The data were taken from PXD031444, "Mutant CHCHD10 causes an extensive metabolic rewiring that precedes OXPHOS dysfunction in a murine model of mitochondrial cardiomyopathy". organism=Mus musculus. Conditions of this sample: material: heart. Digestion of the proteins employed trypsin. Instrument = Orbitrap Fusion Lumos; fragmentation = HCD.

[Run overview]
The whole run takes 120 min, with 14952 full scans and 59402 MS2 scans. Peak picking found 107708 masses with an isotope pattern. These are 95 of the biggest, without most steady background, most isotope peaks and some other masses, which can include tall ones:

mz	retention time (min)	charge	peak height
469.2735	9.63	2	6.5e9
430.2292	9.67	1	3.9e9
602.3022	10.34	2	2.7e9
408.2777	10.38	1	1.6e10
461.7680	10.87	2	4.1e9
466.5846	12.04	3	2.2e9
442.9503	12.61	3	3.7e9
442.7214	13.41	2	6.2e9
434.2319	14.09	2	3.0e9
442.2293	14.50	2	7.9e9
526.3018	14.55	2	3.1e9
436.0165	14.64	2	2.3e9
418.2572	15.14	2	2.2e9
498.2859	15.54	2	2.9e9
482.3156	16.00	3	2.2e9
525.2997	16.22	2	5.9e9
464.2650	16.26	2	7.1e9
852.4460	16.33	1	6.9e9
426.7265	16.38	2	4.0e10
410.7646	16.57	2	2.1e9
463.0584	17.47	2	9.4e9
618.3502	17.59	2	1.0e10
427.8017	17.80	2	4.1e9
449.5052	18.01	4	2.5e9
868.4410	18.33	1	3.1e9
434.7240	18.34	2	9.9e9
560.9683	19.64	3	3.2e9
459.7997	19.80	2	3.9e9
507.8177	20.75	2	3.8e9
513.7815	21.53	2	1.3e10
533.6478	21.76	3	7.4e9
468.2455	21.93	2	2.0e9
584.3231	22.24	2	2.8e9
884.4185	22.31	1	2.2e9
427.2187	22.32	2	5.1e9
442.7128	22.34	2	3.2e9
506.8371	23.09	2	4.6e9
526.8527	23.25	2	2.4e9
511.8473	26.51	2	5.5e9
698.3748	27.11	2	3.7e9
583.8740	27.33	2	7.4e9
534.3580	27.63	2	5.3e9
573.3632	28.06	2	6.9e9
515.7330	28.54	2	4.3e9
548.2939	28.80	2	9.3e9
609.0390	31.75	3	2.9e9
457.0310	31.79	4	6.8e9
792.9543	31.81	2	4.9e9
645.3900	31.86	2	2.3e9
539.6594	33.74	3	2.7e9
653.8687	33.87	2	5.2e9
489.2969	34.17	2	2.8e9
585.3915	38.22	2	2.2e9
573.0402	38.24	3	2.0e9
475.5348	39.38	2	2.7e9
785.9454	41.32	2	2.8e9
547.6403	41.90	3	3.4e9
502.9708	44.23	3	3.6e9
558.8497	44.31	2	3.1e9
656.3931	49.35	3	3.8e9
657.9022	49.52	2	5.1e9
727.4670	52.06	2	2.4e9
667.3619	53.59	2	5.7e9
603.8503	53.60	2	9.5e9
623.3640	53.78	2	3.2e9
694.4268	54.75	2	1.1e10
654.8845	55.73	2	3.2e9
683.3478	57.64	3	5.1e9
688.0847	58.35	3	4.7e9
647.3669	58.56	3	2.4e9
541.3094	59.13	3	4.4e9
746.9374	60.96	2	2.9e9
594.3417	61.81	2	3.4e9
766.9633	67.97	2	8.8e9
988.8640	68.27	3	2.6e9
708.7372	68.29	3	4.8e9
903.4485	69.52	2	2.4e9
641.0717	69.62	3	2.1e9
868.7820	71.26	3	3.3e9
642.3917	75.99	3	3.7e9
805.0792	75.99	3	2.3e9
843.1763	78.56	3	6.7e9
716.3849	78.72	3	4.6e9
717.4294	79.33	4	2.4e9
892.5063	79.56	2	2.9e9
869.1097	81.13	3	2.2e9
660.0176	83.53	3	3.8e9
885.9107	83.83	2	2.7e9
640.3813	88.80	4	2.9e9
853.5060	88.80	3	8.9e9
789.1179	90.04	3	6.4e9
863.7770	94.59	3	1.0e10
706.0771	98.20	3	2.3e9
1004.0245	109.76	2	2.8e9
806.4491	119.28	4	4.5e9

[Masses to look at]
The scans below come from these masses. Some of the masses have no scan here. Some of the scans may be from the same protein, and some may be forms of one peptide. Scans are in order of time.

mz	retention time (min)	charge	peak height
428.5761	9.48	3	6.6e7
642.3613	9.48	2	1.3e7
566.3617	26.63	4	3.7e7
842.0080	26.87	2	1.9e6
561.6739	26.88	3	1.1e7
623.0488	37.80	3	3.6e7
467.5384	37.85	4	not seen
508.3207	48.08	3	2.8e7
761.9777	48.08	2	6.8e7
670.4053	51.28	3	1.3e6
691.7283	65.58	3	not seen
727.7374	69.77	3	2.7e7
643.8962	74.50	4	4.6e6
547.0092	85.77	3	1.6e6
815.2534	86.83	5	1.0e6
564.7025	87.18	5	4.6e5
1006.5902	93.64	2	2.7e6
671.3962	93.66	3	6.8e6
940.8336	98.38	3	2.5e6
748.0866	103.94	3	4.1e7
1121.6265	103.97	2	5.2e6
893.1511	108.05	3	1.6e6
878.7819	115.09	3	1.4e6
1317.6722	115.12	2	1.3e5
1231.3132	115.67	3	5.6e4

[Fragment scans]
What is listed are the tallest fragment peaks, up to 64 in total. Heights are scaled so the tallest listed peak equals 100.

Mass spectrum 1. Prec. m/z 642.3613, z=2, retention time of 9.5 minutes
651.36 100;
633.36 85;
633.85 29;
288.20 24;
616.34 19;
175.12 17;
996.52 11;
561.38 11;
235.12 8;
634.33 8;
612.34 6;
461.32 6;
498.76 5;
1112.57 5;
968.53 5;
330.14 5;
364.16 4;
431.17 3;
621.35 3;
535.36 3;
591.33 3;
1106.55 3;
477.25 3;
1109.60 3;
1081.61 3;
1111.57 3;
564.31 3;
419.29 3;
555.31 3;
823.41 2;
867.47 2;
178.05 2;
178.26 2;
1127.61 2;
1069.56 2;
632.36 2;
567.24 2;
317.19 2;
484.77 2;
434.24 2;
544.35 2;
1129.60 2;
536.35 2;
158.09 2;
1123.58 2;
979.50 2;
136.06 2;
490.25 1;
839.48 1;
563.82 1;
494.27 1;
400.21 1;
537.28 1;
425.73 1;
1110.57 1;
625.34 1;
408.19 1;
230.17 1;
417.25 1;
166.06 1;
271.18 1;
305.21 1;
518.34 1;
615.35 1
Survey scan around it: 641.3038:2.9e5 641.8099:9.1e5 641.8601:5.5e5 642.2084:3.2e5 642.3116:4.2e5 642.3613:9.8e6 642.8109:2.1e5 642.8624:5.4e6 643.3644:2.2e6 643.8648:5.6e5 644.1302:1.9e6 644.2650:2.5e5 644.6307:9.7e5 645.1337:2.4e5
Putative peptide: [TMTpro]-RGDPHELR
Estimated confidence: very high
From: Electrogenic aspartate/glutamate antiporter SLC25A12, mitochondrial (Slc25a12, Q8BH59)
Peaks accounted for:
175.12,y1 +R
288.20,y2 +L
417.25,y3 +E
651.36,y5 +PH
823.41,y7 +GD
461.32,b1 +[TMTpro]-R
518.34,b2 +G
633.36,b3 +D
867.47,b5 +PH
434.24,b5(2+)
996.52,b6 +E
498.76,b6(2+)
1109.60,b7 +L
555.31,b7(2+)
158.09,y1-NH3
271.18,y2-NH3
537.28,y4-NH3
634.33,y5-NH3
615.35,b3-H2O
616.34,b3-NH3
425.73,b5-NH3(2+)
979.50,b6-NH3
490.25,b6-NH3(2+)
839.48,a5
968.53,a6
1081.61,a7
633.85,prec-NH3(2+)
235.12,int PH
364.16,int PHE
477.25,int PHEL
305.21,whole tag

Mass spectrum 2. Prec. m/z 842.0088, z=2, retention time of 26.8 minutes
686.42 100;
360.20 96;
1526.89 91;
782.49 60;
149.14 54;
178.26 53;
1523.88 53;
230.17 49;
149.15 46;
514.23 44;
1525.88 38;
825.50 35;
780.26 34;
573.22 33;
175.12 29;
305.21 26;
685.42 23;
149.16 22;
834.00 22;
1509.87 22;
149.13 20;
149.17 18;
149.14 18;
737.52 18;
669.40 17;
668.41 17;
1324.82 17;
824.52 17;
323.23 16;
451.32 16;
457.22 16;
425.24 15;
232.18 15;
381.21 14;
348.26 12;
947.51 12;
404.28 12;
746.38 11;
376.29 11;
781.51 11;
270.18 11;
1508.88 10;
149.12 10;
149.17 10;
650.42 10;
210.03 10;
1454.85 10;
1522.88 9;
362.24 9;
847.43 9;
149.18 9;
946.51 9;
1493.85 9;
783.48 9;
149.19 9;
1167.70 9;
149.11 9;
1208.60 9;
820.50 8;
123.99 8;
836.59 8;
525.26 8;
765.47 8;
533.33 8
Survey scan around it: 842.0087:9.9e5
Putative peptide: [TMTpro]-K[TMTpro]VTGTLDANR
Estimated confidence: high
From: Fascin (Fscn1, Q61553)
Peaks accounted for:
175.12,y1 +R
360.20,y3 +AN
746.38,y7
847.43,y8 +T
946.51,y9 +V
737.52,b1 +[TMTpro]-K[TMTpro]
836.59,b2 +V
1508.88,b9
457.22,y4-H2O
305.21,whole tag

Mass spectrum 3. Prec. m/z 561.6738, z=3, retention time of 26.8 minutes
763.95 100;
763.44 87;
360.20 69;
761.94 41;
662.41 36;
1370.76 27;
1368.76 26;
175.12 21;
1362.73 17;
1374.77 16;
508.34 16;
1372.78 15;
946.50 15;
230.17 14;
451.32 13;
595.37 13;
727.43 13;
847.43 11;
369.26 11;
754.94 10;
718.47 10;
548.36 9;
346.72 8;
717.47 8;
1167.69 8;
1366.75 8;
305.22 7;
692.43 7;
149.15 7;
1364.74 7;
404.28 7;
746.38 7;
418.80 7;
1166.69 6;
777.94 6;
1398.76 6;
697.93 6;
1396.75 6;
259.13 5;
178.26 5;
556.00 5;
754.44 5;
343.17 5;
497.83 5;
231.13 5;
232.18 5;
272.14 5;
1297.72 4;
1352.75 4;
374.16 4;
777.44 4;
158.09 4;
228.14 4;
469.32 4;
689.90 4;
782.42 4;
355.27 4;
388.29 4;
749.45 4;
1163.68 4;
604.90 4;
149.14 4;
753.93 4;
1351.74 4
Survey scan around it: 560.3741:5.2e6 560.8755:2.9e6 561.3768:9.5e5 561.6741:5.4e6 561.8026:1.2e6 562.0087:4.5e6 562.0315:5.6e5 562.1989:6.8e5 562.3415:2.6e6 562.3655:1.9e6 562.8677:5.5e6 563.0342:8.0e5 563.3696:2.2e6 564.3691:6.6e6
Same neutral mass as scan 2, in a different charge state and at about the same time. Shared peaks include that scan's y1, y3, y7, y8 and y9.
Putative peptide: [TMTpro]-K[TMTpro]VTGTLDANR
Estimated confidence: very high
From: Fascin (Fscn1, Q61553)
Peaks accounted for:
175.12,y1 +R
360.20,y3 +AN
746.38,y7
847.43,y8 +T
946.50,y9 +V
369.26,b1(2+) +[TMTpro]-K[TMTpro]
418.80,b2(2+) +V
469.32,b3(2+) +T
497.83,b4(2+) +G
548.36,b5(2+) +T
604.90,b6(2+) +L
662.41,b7(2+) +D
697.93,b8(2+) +A
158.09,y1-NH3
272.14,y2-NH3
343.17,y3-NH3
556.00,prec-NH3(3+)
305.22,whole tag

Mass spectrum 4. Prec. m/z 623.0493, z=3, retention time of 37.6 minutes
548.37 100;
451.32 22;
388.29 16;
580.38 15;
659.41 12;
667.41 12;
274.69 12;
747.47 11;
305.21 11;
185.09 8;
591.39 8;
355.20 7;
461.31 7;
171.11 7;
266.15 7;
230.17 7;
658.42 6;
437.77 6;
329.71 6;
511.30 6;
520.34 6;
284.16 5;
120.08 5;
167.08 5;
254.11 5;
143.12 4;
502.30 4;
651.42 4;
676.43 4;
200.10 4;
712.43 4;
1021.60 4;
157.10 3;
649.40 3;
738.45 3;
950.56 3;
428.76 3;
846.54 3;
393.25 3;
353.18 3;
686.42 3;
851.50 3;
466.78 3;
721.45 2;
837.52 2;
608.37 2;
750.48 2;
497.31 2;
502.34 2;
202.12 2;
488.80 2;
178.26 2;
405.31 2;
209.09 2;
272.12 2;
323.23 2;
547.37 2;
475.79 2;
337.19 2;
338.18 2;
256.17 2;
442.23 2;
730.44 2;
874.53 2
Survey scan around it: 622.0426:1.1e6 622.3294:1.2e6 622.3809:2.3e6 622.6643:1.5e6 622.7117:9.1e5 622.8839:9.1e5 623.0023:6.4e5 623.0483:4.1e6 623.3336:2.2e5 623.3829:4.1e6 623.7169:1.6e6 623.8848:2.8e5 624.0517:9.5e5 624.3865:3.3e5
Putative peptide: FK[TMTpro]SPSVAVAQPK[TMTpro]
Estimated confidence: very high
From: Electrogenic aspartate/glutamate antiporter SLC25A12, mitochondrial (Slc25a12, Q8BH59)
Peaks accounted for:
451.32,y1 +K[TMTpro]
548.37,y2 +P
274.69,y2(2+)
676.43,y3 +Q
747.47,y4 +A
846.54,y5 +V
580.38,b2 +FK[TMTpro]
667.41,b3 +S
851.50,b5 +PS
950.56,b6 +V
475.79,b6(2+)
1021.60,b7 +A
511.30,b7(2+)
658.42,y3-H2O
659.41,y3-NH3
730.44,y4-NH3
649.40,b3-H2O
466.78,b6-H2O(2+)
502.30,b7-H2O(2+)
143.12,int VA-CO
157.10,int SP-CO
167.08,int SP-H2O
171.11,int VA
185.09,int SP
200.10,int AQ
254.11,int SPS-H2O
266.15,int PSV-H2O
272.12,int SPS
284.16,int PSV
355.20,int PSVA
520.34,int K[TMTpro]S
120.08,F immonium
305.21,whole tag

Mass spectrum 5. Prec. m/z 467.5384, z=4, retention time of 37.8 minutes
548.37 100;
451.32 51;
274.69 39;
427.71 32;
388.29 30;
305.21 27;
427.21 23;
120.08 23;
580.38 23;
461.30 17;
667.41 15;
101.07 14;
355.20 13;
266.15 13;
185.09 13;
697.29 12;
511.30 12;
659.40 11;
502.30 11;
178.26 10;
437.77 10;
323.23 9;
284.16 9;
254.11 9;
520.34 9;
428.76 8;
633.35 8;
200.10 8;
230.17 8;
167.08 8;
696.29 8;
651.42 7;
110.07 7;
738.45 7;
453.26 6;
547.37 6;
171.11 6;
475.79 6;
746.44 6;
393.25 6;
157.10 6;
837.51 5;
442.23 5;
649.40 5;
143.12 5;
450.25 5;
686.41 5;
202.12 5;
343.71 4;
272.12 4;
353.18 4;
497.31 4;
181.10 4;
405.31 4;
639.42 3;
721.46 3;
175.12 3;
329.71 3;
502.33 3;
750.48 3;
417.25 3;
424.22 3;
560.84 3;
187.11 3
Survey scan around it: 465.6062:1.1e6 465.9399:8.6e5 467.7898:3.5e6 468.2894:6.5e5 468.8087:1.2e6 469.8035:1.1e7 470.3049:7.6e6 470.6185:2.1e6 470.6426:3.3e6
Same neutral mass as scan 4, at another charge and at about the same time. The peaks in common include that scan's b2, b3, b6(2+), b7(2+), y1, y2 and y2(2+).
Putative peptide: FK[TMTpro]SPSVAVAQPK[TMTpro]
Estimated confidence: very high
From: Electrogenic aspartate/glutamate antiporter SLC25A12, mitochondrial (Slc25a12, Q8BH59)
Peaks accounted for:
451.32,y1 +K[TMTpro]
548.37,y2 +P
274.69,y2(2+)
580.38,b2 +FK[TMTpro]
667.41,b3 +S
475.79,b6(2+) +PSV
511.30,b7(2+) +A
560.84,b8(2+) +V
659.40,y3-NH3
649.40,b3-H2O
417.25,b5-H2O(2+)
502.30,b7-H2O(2+)
639.42,a3
143.12,int VA-CO
157.10,int SP-CO
167.08,int SP-H2O
171.11,int VA
185.09,int SP
187.11,int SV
200.10,int AQ
254.11,int SPS-H2O
266.15,int PSV-H2O
272.12,int SPS
284.16,int PSV
355.20,int PSVA
502.33,int K[TMTpro]S-H2O
520.34,int K[TMTpro]S
101.07,Q immonium
120.08,F immonium
305.21,whole tag

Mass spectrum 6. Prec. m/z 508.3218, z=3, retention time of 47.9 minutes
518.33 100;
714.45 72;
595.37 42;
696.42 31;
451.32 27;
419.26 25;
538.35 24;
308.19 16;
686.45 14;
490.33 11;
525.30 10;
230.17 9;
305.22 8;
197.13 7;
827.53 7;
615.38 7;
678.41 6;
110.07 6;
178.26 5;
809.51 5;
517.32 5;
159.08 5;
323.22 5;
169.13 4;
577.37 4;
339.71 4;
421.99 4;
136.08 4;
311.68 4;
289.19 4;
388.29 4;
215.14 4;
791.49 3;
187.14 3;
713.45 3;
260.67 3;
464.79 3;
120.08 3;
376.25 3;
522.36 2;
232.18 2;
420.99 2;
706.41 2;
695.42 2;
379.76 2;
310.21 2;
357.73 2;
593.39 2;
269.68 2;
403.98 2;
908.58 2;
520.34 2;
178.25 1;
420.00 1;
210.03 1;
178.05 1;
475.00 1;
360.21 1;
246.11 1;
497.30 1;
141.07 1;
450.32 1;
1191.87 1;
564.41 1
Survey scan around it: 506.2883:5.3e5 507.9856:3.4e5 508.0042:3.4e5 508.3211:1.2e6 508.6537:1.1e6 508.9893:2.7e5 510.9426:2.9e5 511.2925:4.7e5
Putative peptide: [TMTpro]-NVPVITGSK[TMTpro]
Estimated confidence: very high
From: Prohibitin 1 (Phb1, P67778)
Peaks accounted for:
451.32,y1 +K[TMTpro]
538.35,y2 +S
269.68,y2(2+)
595.37,y3 +G
696.42,y4 +T
809.51,y5 +I
908.58,y6 +V
419.26,b1 +[TMTpro]-N
518.33,b2 +V
615.38,b3 +P
714.45,b4 +V
827.53,b5 +I
520.34,y2-H2O
260.67,y2-H2O(2+)
577.37,y3-H2O
289.19,y3-H2O(2+)
678.41,y4-H2O
339.71,y4-H2O(2+)
791.49,y5-H2O
490.33,a2
686.45,a4
141.07,int TG-H2O
159.08,int TG
169.13,int VP-CO
187.14,int IT-CO
197.13,int VP
215.14,int IT
246.11,int TGS
310.21,int PVI
305.22,whole tag

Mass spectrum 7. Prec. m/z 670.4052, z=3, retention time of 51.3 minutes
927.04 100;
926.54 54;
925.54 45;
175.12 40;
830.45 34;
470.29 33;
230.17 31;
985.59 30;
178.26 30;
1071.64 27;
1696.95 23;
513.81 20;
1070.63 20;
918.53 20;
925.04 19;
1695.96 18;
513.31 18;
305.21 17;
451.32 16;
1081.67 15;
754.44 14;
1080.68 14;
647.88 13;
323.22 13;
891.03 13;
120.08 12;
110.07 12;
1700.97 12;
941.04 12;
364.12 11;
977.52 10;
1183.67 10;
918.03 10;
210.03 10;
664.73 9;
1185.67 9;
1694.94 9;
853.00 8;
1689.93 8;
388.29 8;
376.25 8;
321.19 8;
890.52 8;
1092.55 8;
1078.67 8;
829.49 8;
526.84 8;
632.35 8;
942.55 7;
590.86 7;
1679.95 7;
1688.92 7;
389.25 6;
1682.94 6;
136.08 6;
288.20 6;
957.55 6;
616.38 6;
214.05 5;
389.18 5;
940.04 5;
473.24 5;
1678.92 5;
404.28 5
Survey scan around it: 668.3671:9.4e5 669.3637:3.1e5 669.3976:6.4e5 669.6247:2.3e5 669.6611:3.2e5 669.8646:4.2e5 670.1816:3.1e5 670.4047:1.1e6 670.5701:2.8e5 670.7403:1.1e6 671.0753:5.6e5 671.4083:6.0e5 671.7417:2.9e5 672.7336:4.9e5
Putative peptide: [TMTpro]-SK[TMTpro]DLQNVNITLR
Estimated confidence: very high
From: Prohibitin 1 (Phb1, P67778)
Peaks accounted for:
175.12,y1 +R
288.20,y2 +L
389.25,y3 +T
616.38,y5 +NI
829.49,y7 +NV
957.55,y8 +Q
1070.63,y9 +L
1185.67,y10 +D
470.29,b3(2+) +[TMTpro]-SK[TMTpro]D
526.84,b4(2+) +L
590.86,b5(2+) +Q
647.88,b6(2+) +N
754.44,b8(2+) +VN
853.00,b10-NH3(2+)
664.73,prec-NH3(3+)
305.21,whole tag

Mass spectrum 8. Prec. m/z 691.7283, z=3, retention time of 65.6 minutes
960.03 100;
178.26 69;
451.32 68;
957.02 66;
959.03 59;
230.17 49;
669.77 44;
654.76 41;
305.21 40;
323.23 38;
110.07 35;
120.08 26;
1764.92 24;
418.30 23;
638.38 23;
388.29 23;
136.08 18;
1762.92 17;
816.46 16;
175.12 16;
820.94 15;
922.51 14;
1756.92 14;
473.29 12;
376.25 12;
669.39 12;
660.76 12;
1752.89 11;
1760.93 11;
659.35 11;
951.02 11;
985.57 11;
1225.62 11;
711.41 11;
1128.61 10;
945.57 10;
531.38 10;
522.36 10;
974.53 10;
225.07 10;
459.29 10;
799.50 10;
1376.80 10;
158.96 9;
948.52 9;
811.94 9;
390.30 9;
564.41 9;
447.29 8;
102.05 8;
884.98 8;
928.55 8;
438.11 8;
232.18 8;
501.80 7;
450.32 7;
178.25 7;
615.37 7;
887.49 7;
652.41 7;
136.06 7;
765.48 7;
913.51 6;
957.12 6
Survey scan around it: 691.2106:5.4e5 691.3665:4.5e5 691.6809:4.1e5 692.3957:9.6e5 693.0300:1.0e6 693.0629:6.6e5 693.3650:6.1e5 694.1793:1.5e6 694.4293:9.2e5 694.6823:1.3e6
Putative peptide: [TMTpro]-ILREEGPSAFW[Dioxidation]K[TMTpro]
Estimated confidence: high
From: Electrogenic aspartate/glutamate antiporter SLC25A12, mitochondrial (Slc25a12, Q8BH59)
Peaks accounted for:
451.32,y1 +K[TMTpro]
669.39,y2 +W[Dioxidation]
816.46,y3 +F
887.49,y4 +A
974.53,y5 +S
1128.61,y7 +GP
418.30,b1 +[TMTpro]-I
531.38,b2 +L
945.57,b5 +REE
473.29,b5(2+)
501.80,b6(2+) +G
811.94,b11(2+)
799.50,b4-NH3
928.55,b5-NH3
985.57,b6-NH3
390.30,a1
102.05,E immonium
120.08,F immonium
305.21,whole tag

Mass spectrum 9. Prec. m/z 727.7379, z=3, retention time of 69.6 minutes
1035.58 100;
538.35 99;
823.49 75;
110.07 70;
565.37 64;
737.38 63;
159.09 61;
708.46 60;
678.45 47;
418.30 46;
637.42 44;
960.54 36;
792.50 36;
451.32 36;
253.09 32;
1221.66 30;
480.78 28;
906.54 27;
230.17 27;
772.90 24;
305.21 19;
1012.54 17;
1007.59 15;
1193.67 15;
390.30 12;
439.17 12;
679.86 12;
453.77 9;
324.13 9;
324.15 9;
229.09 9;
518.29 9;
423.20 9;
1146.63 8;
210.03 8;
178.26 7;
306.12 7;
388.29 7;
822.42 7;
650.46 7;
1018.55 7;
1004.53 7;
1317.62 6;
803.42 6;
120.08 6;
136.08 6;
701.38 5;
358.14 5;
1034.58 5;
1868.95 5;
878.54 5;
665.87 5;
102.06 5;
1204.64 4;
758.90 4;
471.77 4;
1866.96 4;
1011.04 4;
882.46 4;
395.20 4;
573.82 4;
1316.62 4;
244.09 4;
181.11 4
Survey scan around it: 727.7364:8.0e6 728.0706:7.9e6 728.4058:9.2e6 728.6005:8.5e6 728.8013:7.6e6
Putative peptide: [TMTpro]-LFINNEWHDAVSK[TMTpro]
Estimated confidence: very high
From: Aldehyde dehydrogenase X, mitochondrial (Aldh1b1, Q9CZS1)
Peaks accounted for:
451.32,y1 +K[TMTpro]
538.35,y2 +S
637.42,y3 +V
708.46,y4 +A
823.49,y5 +D
960.54,y6 +H
480.78,y6(2+)
1146.63,y7 +W
573.82,y7(2+)
882.46,y12(2+)
418.30,b1 +[TMTpro]-L
565.37,b2 +F
678.45,b3 +I
792.50,b4 +N
906.54,b5 +N
1035.58,b6 +E
1221.66,b7 +W
679.86,b8(2+) +H
737.38,b9(2+) +D
772.90,b10(2+) +A
471.77,y6-H2O(2+)
1018.55,b6-NH3
1204.64,b7-NH3
390.30,a1
650.46,a3
878.54,a5
1007.59,a6
1193.67,a7
229.09,int NN
244.09,int NE
253.09,int HD
358.14,int NNE
423.20,int HDAV
439.17,int WHD
102.06,E immonium
110.07,H immonium
120.08,F immonium
159.09,W immonium
305.21,whole tag

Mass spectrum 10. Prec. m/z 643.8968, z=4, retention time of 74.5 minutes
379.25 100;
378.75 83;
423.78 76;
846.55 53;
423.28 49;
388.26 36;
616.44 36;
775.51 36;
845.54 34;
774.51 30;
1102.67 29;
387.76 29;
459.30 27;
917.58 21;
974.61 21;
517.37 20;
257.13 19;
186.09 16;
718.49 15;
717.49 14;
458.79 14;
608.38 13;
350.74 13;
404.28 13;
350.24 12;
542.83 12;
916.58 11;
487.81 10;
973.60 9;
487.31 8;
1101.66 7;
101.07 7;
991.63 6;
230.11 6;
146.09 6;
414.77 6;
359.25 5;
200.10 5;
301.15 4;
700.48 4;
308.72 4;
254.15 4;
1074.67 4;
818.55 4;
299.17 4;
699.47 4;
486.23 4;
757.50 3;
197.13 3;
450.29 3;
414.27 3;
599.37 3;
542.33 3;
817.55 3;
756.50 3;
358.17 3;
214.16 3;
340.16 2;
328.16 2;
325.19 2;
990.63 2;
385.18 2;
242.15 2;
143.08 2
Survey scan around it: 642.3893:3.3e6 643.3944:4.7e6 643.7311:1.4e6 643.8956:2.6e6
Putative peptide: unknown

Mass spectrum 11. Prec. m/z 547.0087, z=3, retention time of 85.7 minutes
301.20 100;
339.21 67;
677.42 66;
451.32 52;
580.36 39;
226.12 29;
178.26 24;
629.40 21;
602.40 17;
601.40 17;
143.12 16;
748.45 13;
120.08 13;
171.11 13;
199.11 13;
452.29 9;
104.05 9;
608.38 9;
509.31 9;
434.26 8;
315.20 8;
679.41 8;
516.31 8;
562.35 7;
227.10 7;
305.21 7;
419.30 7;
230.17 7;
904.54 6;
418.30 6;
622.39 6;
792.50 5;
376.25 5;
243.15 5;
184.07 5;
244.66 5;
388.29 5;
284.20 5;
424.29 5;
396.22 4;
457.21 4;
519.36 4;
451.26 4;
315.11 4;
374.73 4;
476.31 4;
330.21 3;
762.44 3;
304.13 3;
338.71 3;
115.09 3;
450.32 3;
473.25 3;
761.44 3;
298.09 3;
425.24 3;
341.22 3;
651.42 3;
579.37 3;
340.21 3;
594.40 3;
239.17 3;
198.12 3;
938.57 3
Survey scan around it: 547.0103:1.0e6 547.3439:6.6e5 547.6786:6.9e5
Putative peptide: GLIPQLIGVAPEK[TMTpro]
Estimated confidence: low
Alternatives: GLLPQLLGVAPEK[TMTpro], low
From: Electrogenic aspartate/glutamate antiporter SLC25A12, mitochondrial (Slc25a12, Q8BH59) (or a close relative)
Peaks accounted for (first sequence):
451.32,y1 +K[TMTpro]
580.36,y2 +E
677.42,y3 +P
339.21,y3(2+)
748.45,y4 +A
374.73,y4(2+)
904.54,y6 +GV
171.11,b2 +GL
284.20,b3 +I
509.31,b5 +PQ
622.39,b6 +L
792.50,b8 +IG
562.35,y2-H2O
330.21,y3-H2O(2+)
143.12,a2
594.40,a6
198.12,int PQ-CO
199.11,int PE-CO
226.12,int PQ
227.10,int PE
341.22,int IGVA
452.29,int LIPQ
608.38,int PQLIGV
305.21,whole tag

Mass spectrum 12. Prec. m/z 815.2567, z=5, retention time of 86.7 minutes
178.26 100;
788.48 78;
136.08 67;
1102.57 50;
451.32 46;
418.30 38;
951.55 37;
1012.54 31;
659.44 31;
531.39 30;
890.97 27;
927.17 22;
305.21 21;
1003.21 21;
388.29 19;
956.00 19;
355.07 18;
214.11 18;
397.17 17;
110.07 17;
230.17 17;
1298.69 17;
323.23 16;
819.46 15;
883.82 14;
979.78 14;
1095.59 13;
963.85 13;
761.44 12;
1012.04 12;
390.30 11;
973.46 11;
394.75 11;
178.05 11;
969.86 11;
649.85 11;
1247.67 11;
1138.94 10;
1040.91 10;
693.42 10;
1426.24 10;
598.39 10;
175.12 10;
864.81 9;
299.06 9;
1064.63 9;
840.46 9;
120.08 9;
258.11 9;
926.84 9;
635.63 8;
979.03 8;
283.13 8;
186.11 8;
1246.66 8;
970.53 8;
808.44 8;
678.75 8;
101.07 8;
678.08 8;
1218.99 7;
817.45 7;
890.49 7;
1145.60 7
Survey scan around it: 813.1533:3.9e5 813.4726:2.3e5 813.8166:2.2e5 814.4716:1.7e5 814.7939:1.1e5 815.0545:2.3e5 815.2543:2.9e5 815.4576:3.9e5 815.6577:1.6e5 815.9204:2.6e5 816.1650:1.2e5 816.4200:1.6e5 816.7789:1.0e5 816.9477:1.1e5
Putative peptide: [TMTpro]-ILQEYITQEGHK[TMTpro]LETGAPRPPATVTNAVSWR selected as M+1
Estimated confidence: high
From: AP-1 complex subunit mu-1 (Ap1m1, P35585)
Peaks accounted for:
175.12,y1 +R
1298.69,y12
649.85,y12(2+)
840.46,y16(2+)
890.97,y17(2+) +T
1012.04,y19(2+) +LE
864.81,y21(3+) +HK[TMTpro]
883.82,y22(3+) +G
926.84,y23(3+) +E
1003.21,y25(3+) +TQ
1040.91,y26(3+) +I
418.30,b1 +[TMTpro]-I
531.39,b2 +L
659.44,b3 +Q
788.48,b4 +E
951.55,b5 +Y
1064.63,b6 +I
390.30,a1
258.11,int QE
101.07,Q immonium
110.07,H immonium
136.08,Y immonium
305.21,whole tag
927.17,y23(3+) 13C
1012.54,y19(2+) 13C

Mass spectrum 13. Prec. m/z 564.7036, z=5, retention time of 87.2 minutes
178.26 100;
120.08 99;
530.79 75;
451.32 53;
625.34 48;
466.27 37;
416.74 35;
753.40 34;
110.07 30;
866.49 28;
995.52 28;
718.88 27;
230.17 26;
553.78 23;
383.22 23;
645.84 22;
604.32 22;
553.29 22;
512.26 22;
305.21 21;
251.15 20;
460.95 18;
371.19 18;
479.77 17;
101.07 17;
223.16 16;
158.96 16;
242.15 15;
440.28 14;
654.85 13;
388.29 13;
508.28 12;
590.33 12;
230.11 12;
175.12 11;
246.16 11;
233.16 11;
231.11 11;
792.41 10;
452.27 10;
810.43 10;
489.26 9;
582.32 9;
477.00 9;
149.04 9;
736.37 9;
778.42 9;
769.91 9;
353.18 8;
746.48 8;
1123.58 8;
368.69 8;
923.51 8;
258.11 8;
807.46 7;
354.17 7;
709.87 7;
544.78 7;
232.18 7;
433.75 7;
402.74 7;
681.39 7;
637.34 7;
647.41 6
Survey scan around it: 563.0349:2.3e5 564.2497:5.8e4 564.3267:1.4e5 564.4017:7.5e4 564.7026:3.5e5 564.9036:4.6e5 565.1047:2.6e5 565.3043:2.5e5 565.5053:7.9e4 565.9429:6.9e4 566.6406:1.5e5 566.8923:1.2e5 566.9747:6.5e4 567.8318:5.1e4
Putative peptide: [TMTpro]-HLNYVEFTQFLQELQLEHAR
Estimated confidence: very high
From: Electrogenic aspartate/glutamate antiporter SLC25A12, mitochondrial (Slc25a12, Q8BH59)
Peaks accounted for:
175.12,y1 +R
246.16,y2 +A
383.22,y3 +H
512.26,y4 +E
625.34,y5 +L
753.40,y6 +Q
866.49,y7 +L
433.75,y7(2+)
995.52,y8 +E
1123.58,y9 +Q
416.74,b4(2+)
466.27,b5(2+) +V
530.79,b6(2+) +E
604.32,b7(2+) +F
654.85,b8(2+) +T
718.88,b9(2+) +Q
792.41,b10(2+) +F
736.37,y6-NH3
368.69,y6-NH3(2+)
489.26,y8-H2O(2+)
553.29,y9-H2O(2+)
553.78,y9-NH3(2+)
645.84,b8-H2O(2+)
709.87,b9-H2O(2+)
230.11,int TQ
242.15,int LQ
258.11,int QE
353.18,int LQE-H2O
371.19,int LQE
101.07,Q immonium
110.07,H immonium
120.08,F immonium
305.21,whole tag

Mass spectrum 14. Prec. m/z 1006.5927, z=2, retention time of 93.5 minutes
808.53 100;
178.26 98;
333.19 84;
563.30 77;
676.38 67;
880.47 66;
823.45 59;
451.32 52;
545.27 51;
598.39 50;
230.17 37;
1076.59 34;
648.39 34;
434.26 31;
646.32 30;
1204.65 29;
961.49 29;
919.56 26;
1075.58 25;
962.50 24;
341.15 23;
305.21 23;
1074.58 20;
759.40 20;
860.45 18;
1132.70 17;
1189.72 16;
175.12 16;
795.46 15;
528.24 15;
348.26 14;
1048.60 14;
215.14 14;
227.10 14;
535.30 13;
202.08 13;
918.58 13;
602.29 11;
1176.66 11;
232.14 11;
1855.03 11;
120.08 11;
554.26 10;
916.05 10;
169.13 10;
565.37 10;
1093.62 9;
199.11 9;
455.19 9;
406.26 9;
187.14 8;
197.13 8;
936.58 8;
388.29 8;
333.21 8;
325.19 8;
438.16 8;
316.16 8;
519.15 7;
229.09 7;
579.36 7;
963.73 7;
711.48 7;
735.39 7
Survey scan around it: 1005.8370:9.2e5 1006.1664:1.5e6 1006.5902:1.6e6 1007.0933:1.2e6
Putative peptide: [TMTpro]-EEIFGPVQPLFK[TMTpro]
Estimated confidence: very high
From: Aldehyde dehydrogenase X, mitochondrial (Aldh1b1, Q9CZS1)
Peaks accounted for:
451.32,y1 +K[TMTpro]
598.39,y2 +F
711.48,y3 +L
808.53,y4 +P
936.58,y5 +Q
1132.70,y7 +PV
1189.72,y8 +G
434.26,b1 +[TMTpro]-E
563.30,b2 +E
676.38,b3 +I
823.45,b4 +F
880.47,b5 +G
1076.59,b7 +PV
1204.65,b8 +Q
919.56,y5-NH3
406.26,a1
535.30,a2
648.39,a3
795.46,a4
1048.60,a7
1176.66,a8
169.13,int PV-CO
197.13,int PV
325.19,int PVQ
120.08,F immonium
305.21,whole tag

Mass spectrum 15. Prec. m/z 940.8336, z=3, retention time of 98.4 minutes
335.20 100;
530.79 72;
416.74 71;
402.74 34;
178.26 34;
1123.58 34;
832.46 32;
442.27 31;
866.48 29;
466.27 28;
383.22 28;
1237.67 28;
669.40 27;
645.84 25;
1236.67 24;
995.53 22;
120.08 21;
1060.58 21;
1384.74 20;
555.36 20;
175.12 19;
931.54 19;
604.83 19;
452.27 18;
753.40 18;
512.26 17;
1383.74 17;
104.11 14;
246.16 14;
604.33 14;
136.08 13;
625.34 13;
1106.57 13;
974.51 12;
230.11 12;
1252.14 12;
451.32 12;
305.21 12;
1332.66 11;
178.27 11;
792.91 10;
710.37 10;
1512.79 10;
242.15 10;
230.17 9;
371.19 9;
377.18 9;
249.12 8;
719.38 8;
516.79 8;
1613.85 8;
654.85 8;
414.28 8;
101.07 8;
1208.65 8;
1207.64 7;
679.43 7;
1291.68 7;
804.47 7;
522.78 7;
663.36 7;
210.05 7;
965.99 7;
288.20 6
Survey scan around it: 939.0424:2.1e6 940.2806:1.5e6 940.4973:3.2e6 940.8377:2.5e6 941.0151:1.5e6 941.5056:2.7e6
Relative to scan 13, this peptide measures about 1.00 Da heavier. Recurring here: scan 13's y2, y3, y4, y5, y6, y7, y8 and y9. Shifted by that mass, divided by the ion's charge: that scan's b10(2+) to 792.91.
Putative peptide: [TMTpro]-HLNYVEFTQ[Deamidated]FLQELQLEHAR
Estimated confidence: moderate
Alternatives: [TMTpro]-HLNYVEFTQFLQELQLEHAR selected as M+1, very low
From: Electrogenic aspartate/glutamate antiporter SLC25A12, mitochondrial (Slc25a12, Q8BH59)
Peaks accounted for (first sequence):
175.12,y1 +R
246.16,y2 +A
383.22,y3 +H
512.26,y4 +E
625.34,y5 +L
753.40,y6 +Q
866.48,y7 +L
995.53,y8 +E
1123.58,y9 +Q
1236.67,y10 +L
1383.74,y11 +F
1512.79,y12 +Q[Deamidated]
1613.85,y13 +T
442.27,b1 +[TMTpro]-H
555.36,b2 +L
669.40,b3 +N
335.20,b3(2+)
832.46,b4 +Y
416.74,b4(2+)
931.54,b5 +V
466.27,b5(2+)
1060.58,b6 +E
530.79,b6(2+)
1207.64,b7 +F
604.33,b7(2+)
654.85,b8(2+) +T
792.91,b10(2+) +Q[Deamidated]F
1106.57,y9-NH3
1291.68,b8-NH3
645.84,b8-H2O(2+)
710.37,b9-H2O(2+)
414.28,a1
804.47,a4
242.15,int LQ
249.12,int FT
371.19,int LQE
377.18,int NYV
101.07,Q immonium
120.08,F immonium
136.08,Y immonium
305.21,whole tag
604.83,b7(2+) 13C
1208.65,b7 13C
1237.67,y10 13C
1384.74,y11 13C

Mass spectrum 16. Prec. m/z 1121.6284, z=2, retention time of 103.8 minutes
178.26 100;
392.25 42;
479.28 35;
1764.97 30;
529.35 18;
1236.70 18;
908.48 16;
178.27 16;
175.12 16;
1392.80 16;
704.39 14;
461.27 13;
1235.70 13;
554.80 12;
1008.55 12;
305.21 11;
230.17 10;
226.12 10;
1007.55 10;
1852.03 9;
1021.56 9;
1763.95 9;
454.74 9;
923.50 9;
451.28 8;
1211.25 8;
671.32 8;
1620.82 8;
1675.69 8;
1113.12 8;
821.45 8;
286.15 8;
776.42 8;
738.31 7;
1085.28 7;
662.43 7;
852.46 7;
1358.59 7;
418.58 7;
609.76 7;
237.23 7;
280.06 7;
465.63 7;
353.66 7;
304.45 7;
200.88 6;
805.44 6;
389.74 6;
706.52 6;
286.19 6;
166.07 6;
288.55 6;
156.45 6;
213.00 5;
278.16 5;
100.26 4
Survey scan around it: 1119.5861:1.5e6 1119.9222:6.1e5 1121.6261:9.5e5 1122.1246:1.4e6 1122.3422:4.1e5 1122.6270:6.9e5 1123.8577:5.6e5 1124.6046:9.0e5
Putative peptide: [TMTpro]-SSPQFGVTLVTYELLQR
Estimated confidence: very high
From: Electrogenic aspartate/glutamate antiporter SLC25A12, mitochondrial (Slc25a12, Q8BH59)
Peaks accounted for:
175.12,y1 +R
529.35,y4 +LLQ
821.45,y6 +YE
1021.56,y8 +VT
1235.70,y10 +TL
1763.95,y15
392.25,b1 +[TMTpro]-S
479.28,b2 +S
704.39,b4 +PQ
908.48,b6 +FG
1007.55,b7 +V
286.15,y2-NH3
461.27,b2-H2O
451.28,a2
1113.12,prec-NH3(2+)
305.21,whole tag
1008.55,b7 13C
1236.70,y10 13C

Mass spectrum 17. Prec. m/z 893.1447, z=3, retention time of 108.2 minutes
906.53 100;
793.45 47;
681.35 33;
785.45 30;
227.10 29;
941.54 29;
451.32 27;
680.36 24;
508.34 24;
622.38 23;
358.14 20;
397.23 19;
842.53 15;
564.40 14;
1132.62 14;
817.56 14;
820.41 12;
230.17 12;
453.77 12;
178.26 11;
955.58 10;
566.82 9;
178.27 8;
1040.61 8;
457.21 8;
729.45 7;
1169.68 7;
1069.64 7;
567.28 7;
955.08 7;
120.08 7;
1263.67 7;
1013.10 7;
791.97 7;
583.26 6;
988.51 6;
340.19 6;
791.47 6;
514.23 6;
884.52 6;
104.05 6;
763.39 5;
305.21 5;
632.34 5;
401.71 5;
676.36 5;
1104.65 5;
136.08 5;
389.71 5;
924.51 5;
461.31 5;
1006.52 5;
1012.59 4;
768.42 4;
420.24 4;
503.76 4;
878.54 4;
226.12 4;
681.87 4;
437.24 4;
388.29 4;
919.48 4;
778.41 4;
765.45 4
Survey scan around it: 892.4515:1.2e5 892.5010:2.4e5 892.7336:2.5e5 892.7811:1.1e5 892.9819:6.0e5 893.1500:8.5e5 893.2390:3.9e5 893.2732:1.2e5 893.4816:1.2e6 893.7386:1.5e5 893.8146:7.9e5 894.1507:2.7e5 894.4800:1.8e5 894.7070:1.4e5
Putative peptide: [TMTpro]-DM[Oxidation]IILPEMVGSMVGVYNGK[TMTpro]
Estimated confidence: very high
From: Small ribosomal subunit protein uS19 (Rps15, P62843)
Peaks accounted for:
451.32,y1 +K[TMTpro]
508.34,y2 +G
622.38,y3 +N
785.45,y4 +Y
884.52,y5 +V
941.54,y6 +G
1040.61,y7 +V
420.24,b1 +[TMTpro]-D
567.28,b2 +M[Oxidation]
680.36,b3 +I
793.45,b4 +I
906.53,b5 +L
1132.62,b7 +PE
1263.67,b8 +M
768.42,y4-NH3
924.51,y6-NH3
729.45,b4-CH4SO
842.53,b5-CH4SO
765.45,a4
227.10,int PE
340.19,int LPE
358.14,int PEM
457.21,int PEMV
514.23,int PEMVG
104.05,M immonium
136.08,Y immonium
305.21,whole tag

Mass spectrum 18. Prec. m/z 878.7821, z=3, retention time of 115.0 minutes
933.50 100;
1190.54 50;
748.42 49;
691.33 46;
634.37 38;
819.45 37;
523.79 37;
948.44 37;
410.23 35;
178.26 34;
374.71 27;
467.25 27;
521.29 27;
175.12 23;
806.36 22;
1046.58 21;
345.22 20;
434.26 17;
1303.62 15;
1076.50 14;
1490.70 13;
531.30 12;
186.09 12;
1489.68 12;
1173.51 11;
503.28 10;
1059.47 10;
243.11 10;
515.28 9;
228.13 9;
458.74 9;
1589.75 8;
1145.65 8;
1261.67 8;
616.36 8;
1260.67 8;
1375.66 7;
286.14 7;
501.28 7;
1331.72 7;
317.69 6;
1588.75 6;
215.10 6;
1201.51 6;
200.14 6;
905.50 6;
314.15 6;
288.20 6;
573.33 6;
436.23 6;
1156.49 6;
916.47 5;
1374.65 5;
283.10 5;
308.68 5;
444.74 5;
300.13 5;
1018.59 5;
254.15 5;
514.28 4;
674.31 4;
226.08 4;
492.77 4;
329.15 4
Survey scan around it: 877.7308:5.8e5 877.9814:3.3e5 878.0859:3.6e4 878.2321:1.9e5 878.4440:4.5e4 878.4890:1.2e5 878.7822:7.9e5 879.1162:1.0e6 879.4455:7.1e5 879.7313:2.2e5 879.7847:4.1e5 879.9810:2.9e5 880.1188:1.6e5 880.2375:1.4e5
Putative peptide: [TMTpro]-ESLNANIVDAINQAADC[Carbamidomethyl]WGIR
Estimated confidence: very high
From: Stomatin-like protein 2, mitochondrial (Stoml2, Q99JB2)
Peaks accounted for:
175.12,y1 +R
288.20,y2 +I
345.22,y3 +G
531.30,y4 +W
691.33,y5 +C[Carbamidomethyl]
806.36,y6 +D
948.44,y8 +AA
1076.50,y9 +Q
1190.54,y10 +N
1303.62,y11 +I
1374.65,y12 +A
1489.68,y13 +D
1588.75,y14 +V
434.26,b1 +[TMTpro]-E
521.29,b2 +S
634.37,b3 +L
748.42,b4 +N
819.45,b5 +A
933.50,b6 +N
1046.58,b7 +I
1145.65,b8 +V
1260.67,b9 +D
1331.72,b10 +A
514.28,y4-NH3
674.31,y5-NH3
1059.47,y9-NH3
1173.51,y10-NH3
503.28,b2-H2O
616.36,b3-H2O
916.47,b6-NH3
905.50,a6
1018.59,a7
186.09,int NA
200.14,int LN-CO
215.10,int VD
228.13,int LN
243.11,int NQ
286.14,int VDA
300.13,int NAN
314.15,int NQA
1261.67,b9 13C
1375.66,y12 13C
1490.70,y13 13C
1589.75,y14 13C

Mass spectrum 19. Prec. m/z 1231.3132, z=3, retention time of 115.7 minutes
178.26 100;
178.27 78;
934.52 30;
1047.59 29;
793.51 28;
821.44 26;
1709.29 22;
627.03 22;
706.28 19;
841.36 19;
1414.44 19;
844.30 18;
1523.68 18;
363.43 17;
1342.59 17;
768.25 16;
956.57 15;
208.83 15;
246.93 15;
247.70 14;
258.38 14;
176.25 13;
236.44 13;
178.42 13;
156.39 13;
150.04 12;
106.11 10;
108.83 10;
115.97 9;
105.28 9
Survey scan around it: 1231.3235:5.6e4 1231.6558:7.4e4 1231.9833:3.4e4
Putative peptide: [TMTpro]-DSNTVLLPSNPSDVTSMVAQAM[Oxidation]GVYGALTK[TMTpro] selected as M+1
Estimated confidence: very low
Alternatives: [TMTpro]-DSNTVLLPSNPSDVTSM[Oxidation]VAQAMGVYGALTK[TMTpro] selected as M+1, very low
From: Stomatin-like protein 2, mitochondrial (Stoml2, Q99JB2), if the peptide is right
Peaks accounted for (first sequence):
793.51,y5
956.57,y6 +Y
821.44,b5
934.52,b6 +L
1047.59,b7 +L

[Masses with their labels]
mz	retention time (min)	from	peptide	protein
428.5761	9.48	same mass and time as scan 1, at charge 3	[TMTpro]-RGDPHELR	Slc25a12
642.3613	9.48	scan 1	[TMTpro]-RGDPHELR	Slc25a12
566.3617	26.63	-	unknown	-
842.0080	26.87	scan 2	[TMTpro]-K[TMTpro]VTGTLDANR	Fscn1
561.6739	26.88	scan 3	[TMTpro]-K[TMTpro]VTGTLDANR	Fscn1
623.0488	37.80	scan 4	FK[TMTpro]SPSVAVAQPK[TMTpro]	Slc25a12
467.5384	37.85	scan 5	FK[TMTpro]SPSVAVAQPK[TMTpro]	Slc25a12
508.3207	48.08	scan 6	[TMTpro]-NVPVITGSK[TMTpro]	Phb1
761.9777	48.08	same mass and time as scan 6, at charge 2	[TMTpro]-NVPVITGSK[TMTpro]	Phb1
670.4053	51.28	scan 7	[TMTpro]-SK[TMTpro]DLQNVNITLR	Phb1
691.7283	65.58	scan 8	[TMTpro]-ILREEGPSAFW[Dioxidation]K[TMTpro]	Slc25a12
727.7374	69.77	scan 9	[TMTpro]-LFINNEWHDAVSK[TMTpro]	Aldh1b1
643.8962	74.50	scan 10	unknown	-
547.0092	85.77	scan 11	GLIPQLIGVAPEK[TMTpro] (I or L uncertain)	Slc25a12 (or a close relative)
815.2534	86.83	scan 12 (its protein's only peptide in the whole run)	[TMTpro]-ILQEYITQEGHK[TMTpro]LETGAPRPPATVTNAVSWR selected as M+1	Ap1m1 (rests on one peptide)
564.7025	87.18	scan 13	[TMTpro]-HLNYVEFTQFLQELQLEHAR	Slc25a12
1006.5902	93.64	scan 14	[TMTpro]-EEIFGPVQPLFK[TMTpro]	Aldh1b1
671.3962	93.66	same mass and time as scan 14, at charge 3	[TMTpro]-EEIFGPVQPLFK[TMTpro]	Aldh1b1
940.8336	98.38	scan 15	[TMTpro]-HLNYVEFTQ[Deamidated]FLQELQLEHAR (uncertain)	Slc25a12
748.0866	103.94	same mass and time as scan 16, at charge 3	[TMTpro]-SSPQFGVTLVTYELLQR	Slc25a12
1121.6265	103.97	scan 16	[TMTpro]-SSPQFGVTLVTYELLQR	Slc25a12
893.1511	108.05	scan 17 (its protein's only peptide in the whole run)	[TMTpro]-DM[Oxidation]IILPEMVGSMVGVYNGK[TMTpro]	Rps15 (rests on one peptide)
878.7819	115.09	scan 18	[TMTpro]-ESLNANIVDAINQAADC[Carbamidomethyl]WGIR	Stoml2
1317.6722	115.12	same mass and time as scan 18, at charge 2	[TMTpro]-ESLNANIVDAINQAADC[Carbamidomethyl]WGIR	Stoml2
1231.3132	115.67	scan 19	[TMTpro]-DSNTVLLPSNPSDVTSMVAQAM[Oxidation]GVYGALTK[TMTpro] selected as M+1 (only a guess)	Stoml2, if the peptide is right

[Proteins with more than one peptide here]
- Scans 1, 4, 5, 8, 11, 13, 15 and 16: 6 peptides of Electrogenic aspartate/glutamate antiporter SLC25A12, mitochondrial (Slc25a12, Q8BH59). These scans cover residues 10-17, 144-163, 391-403, 567-578, 587-603 and 660-671 of its 677 residues. 1 of the peptides could also come from a close relative.
- Scans 6 and 7: 2 peptides of Prohibitin 1 (Phb1, P67778). These scans cover residues 75-93 of its 272 residues.
- Scans 9 and 14: 2 peptides of Aldehyde dehydrogenase X, mitochondrial (Aldh1b1, Q9CZS1). These scans cover residues 41-53 and 417-428 of its 519 residues.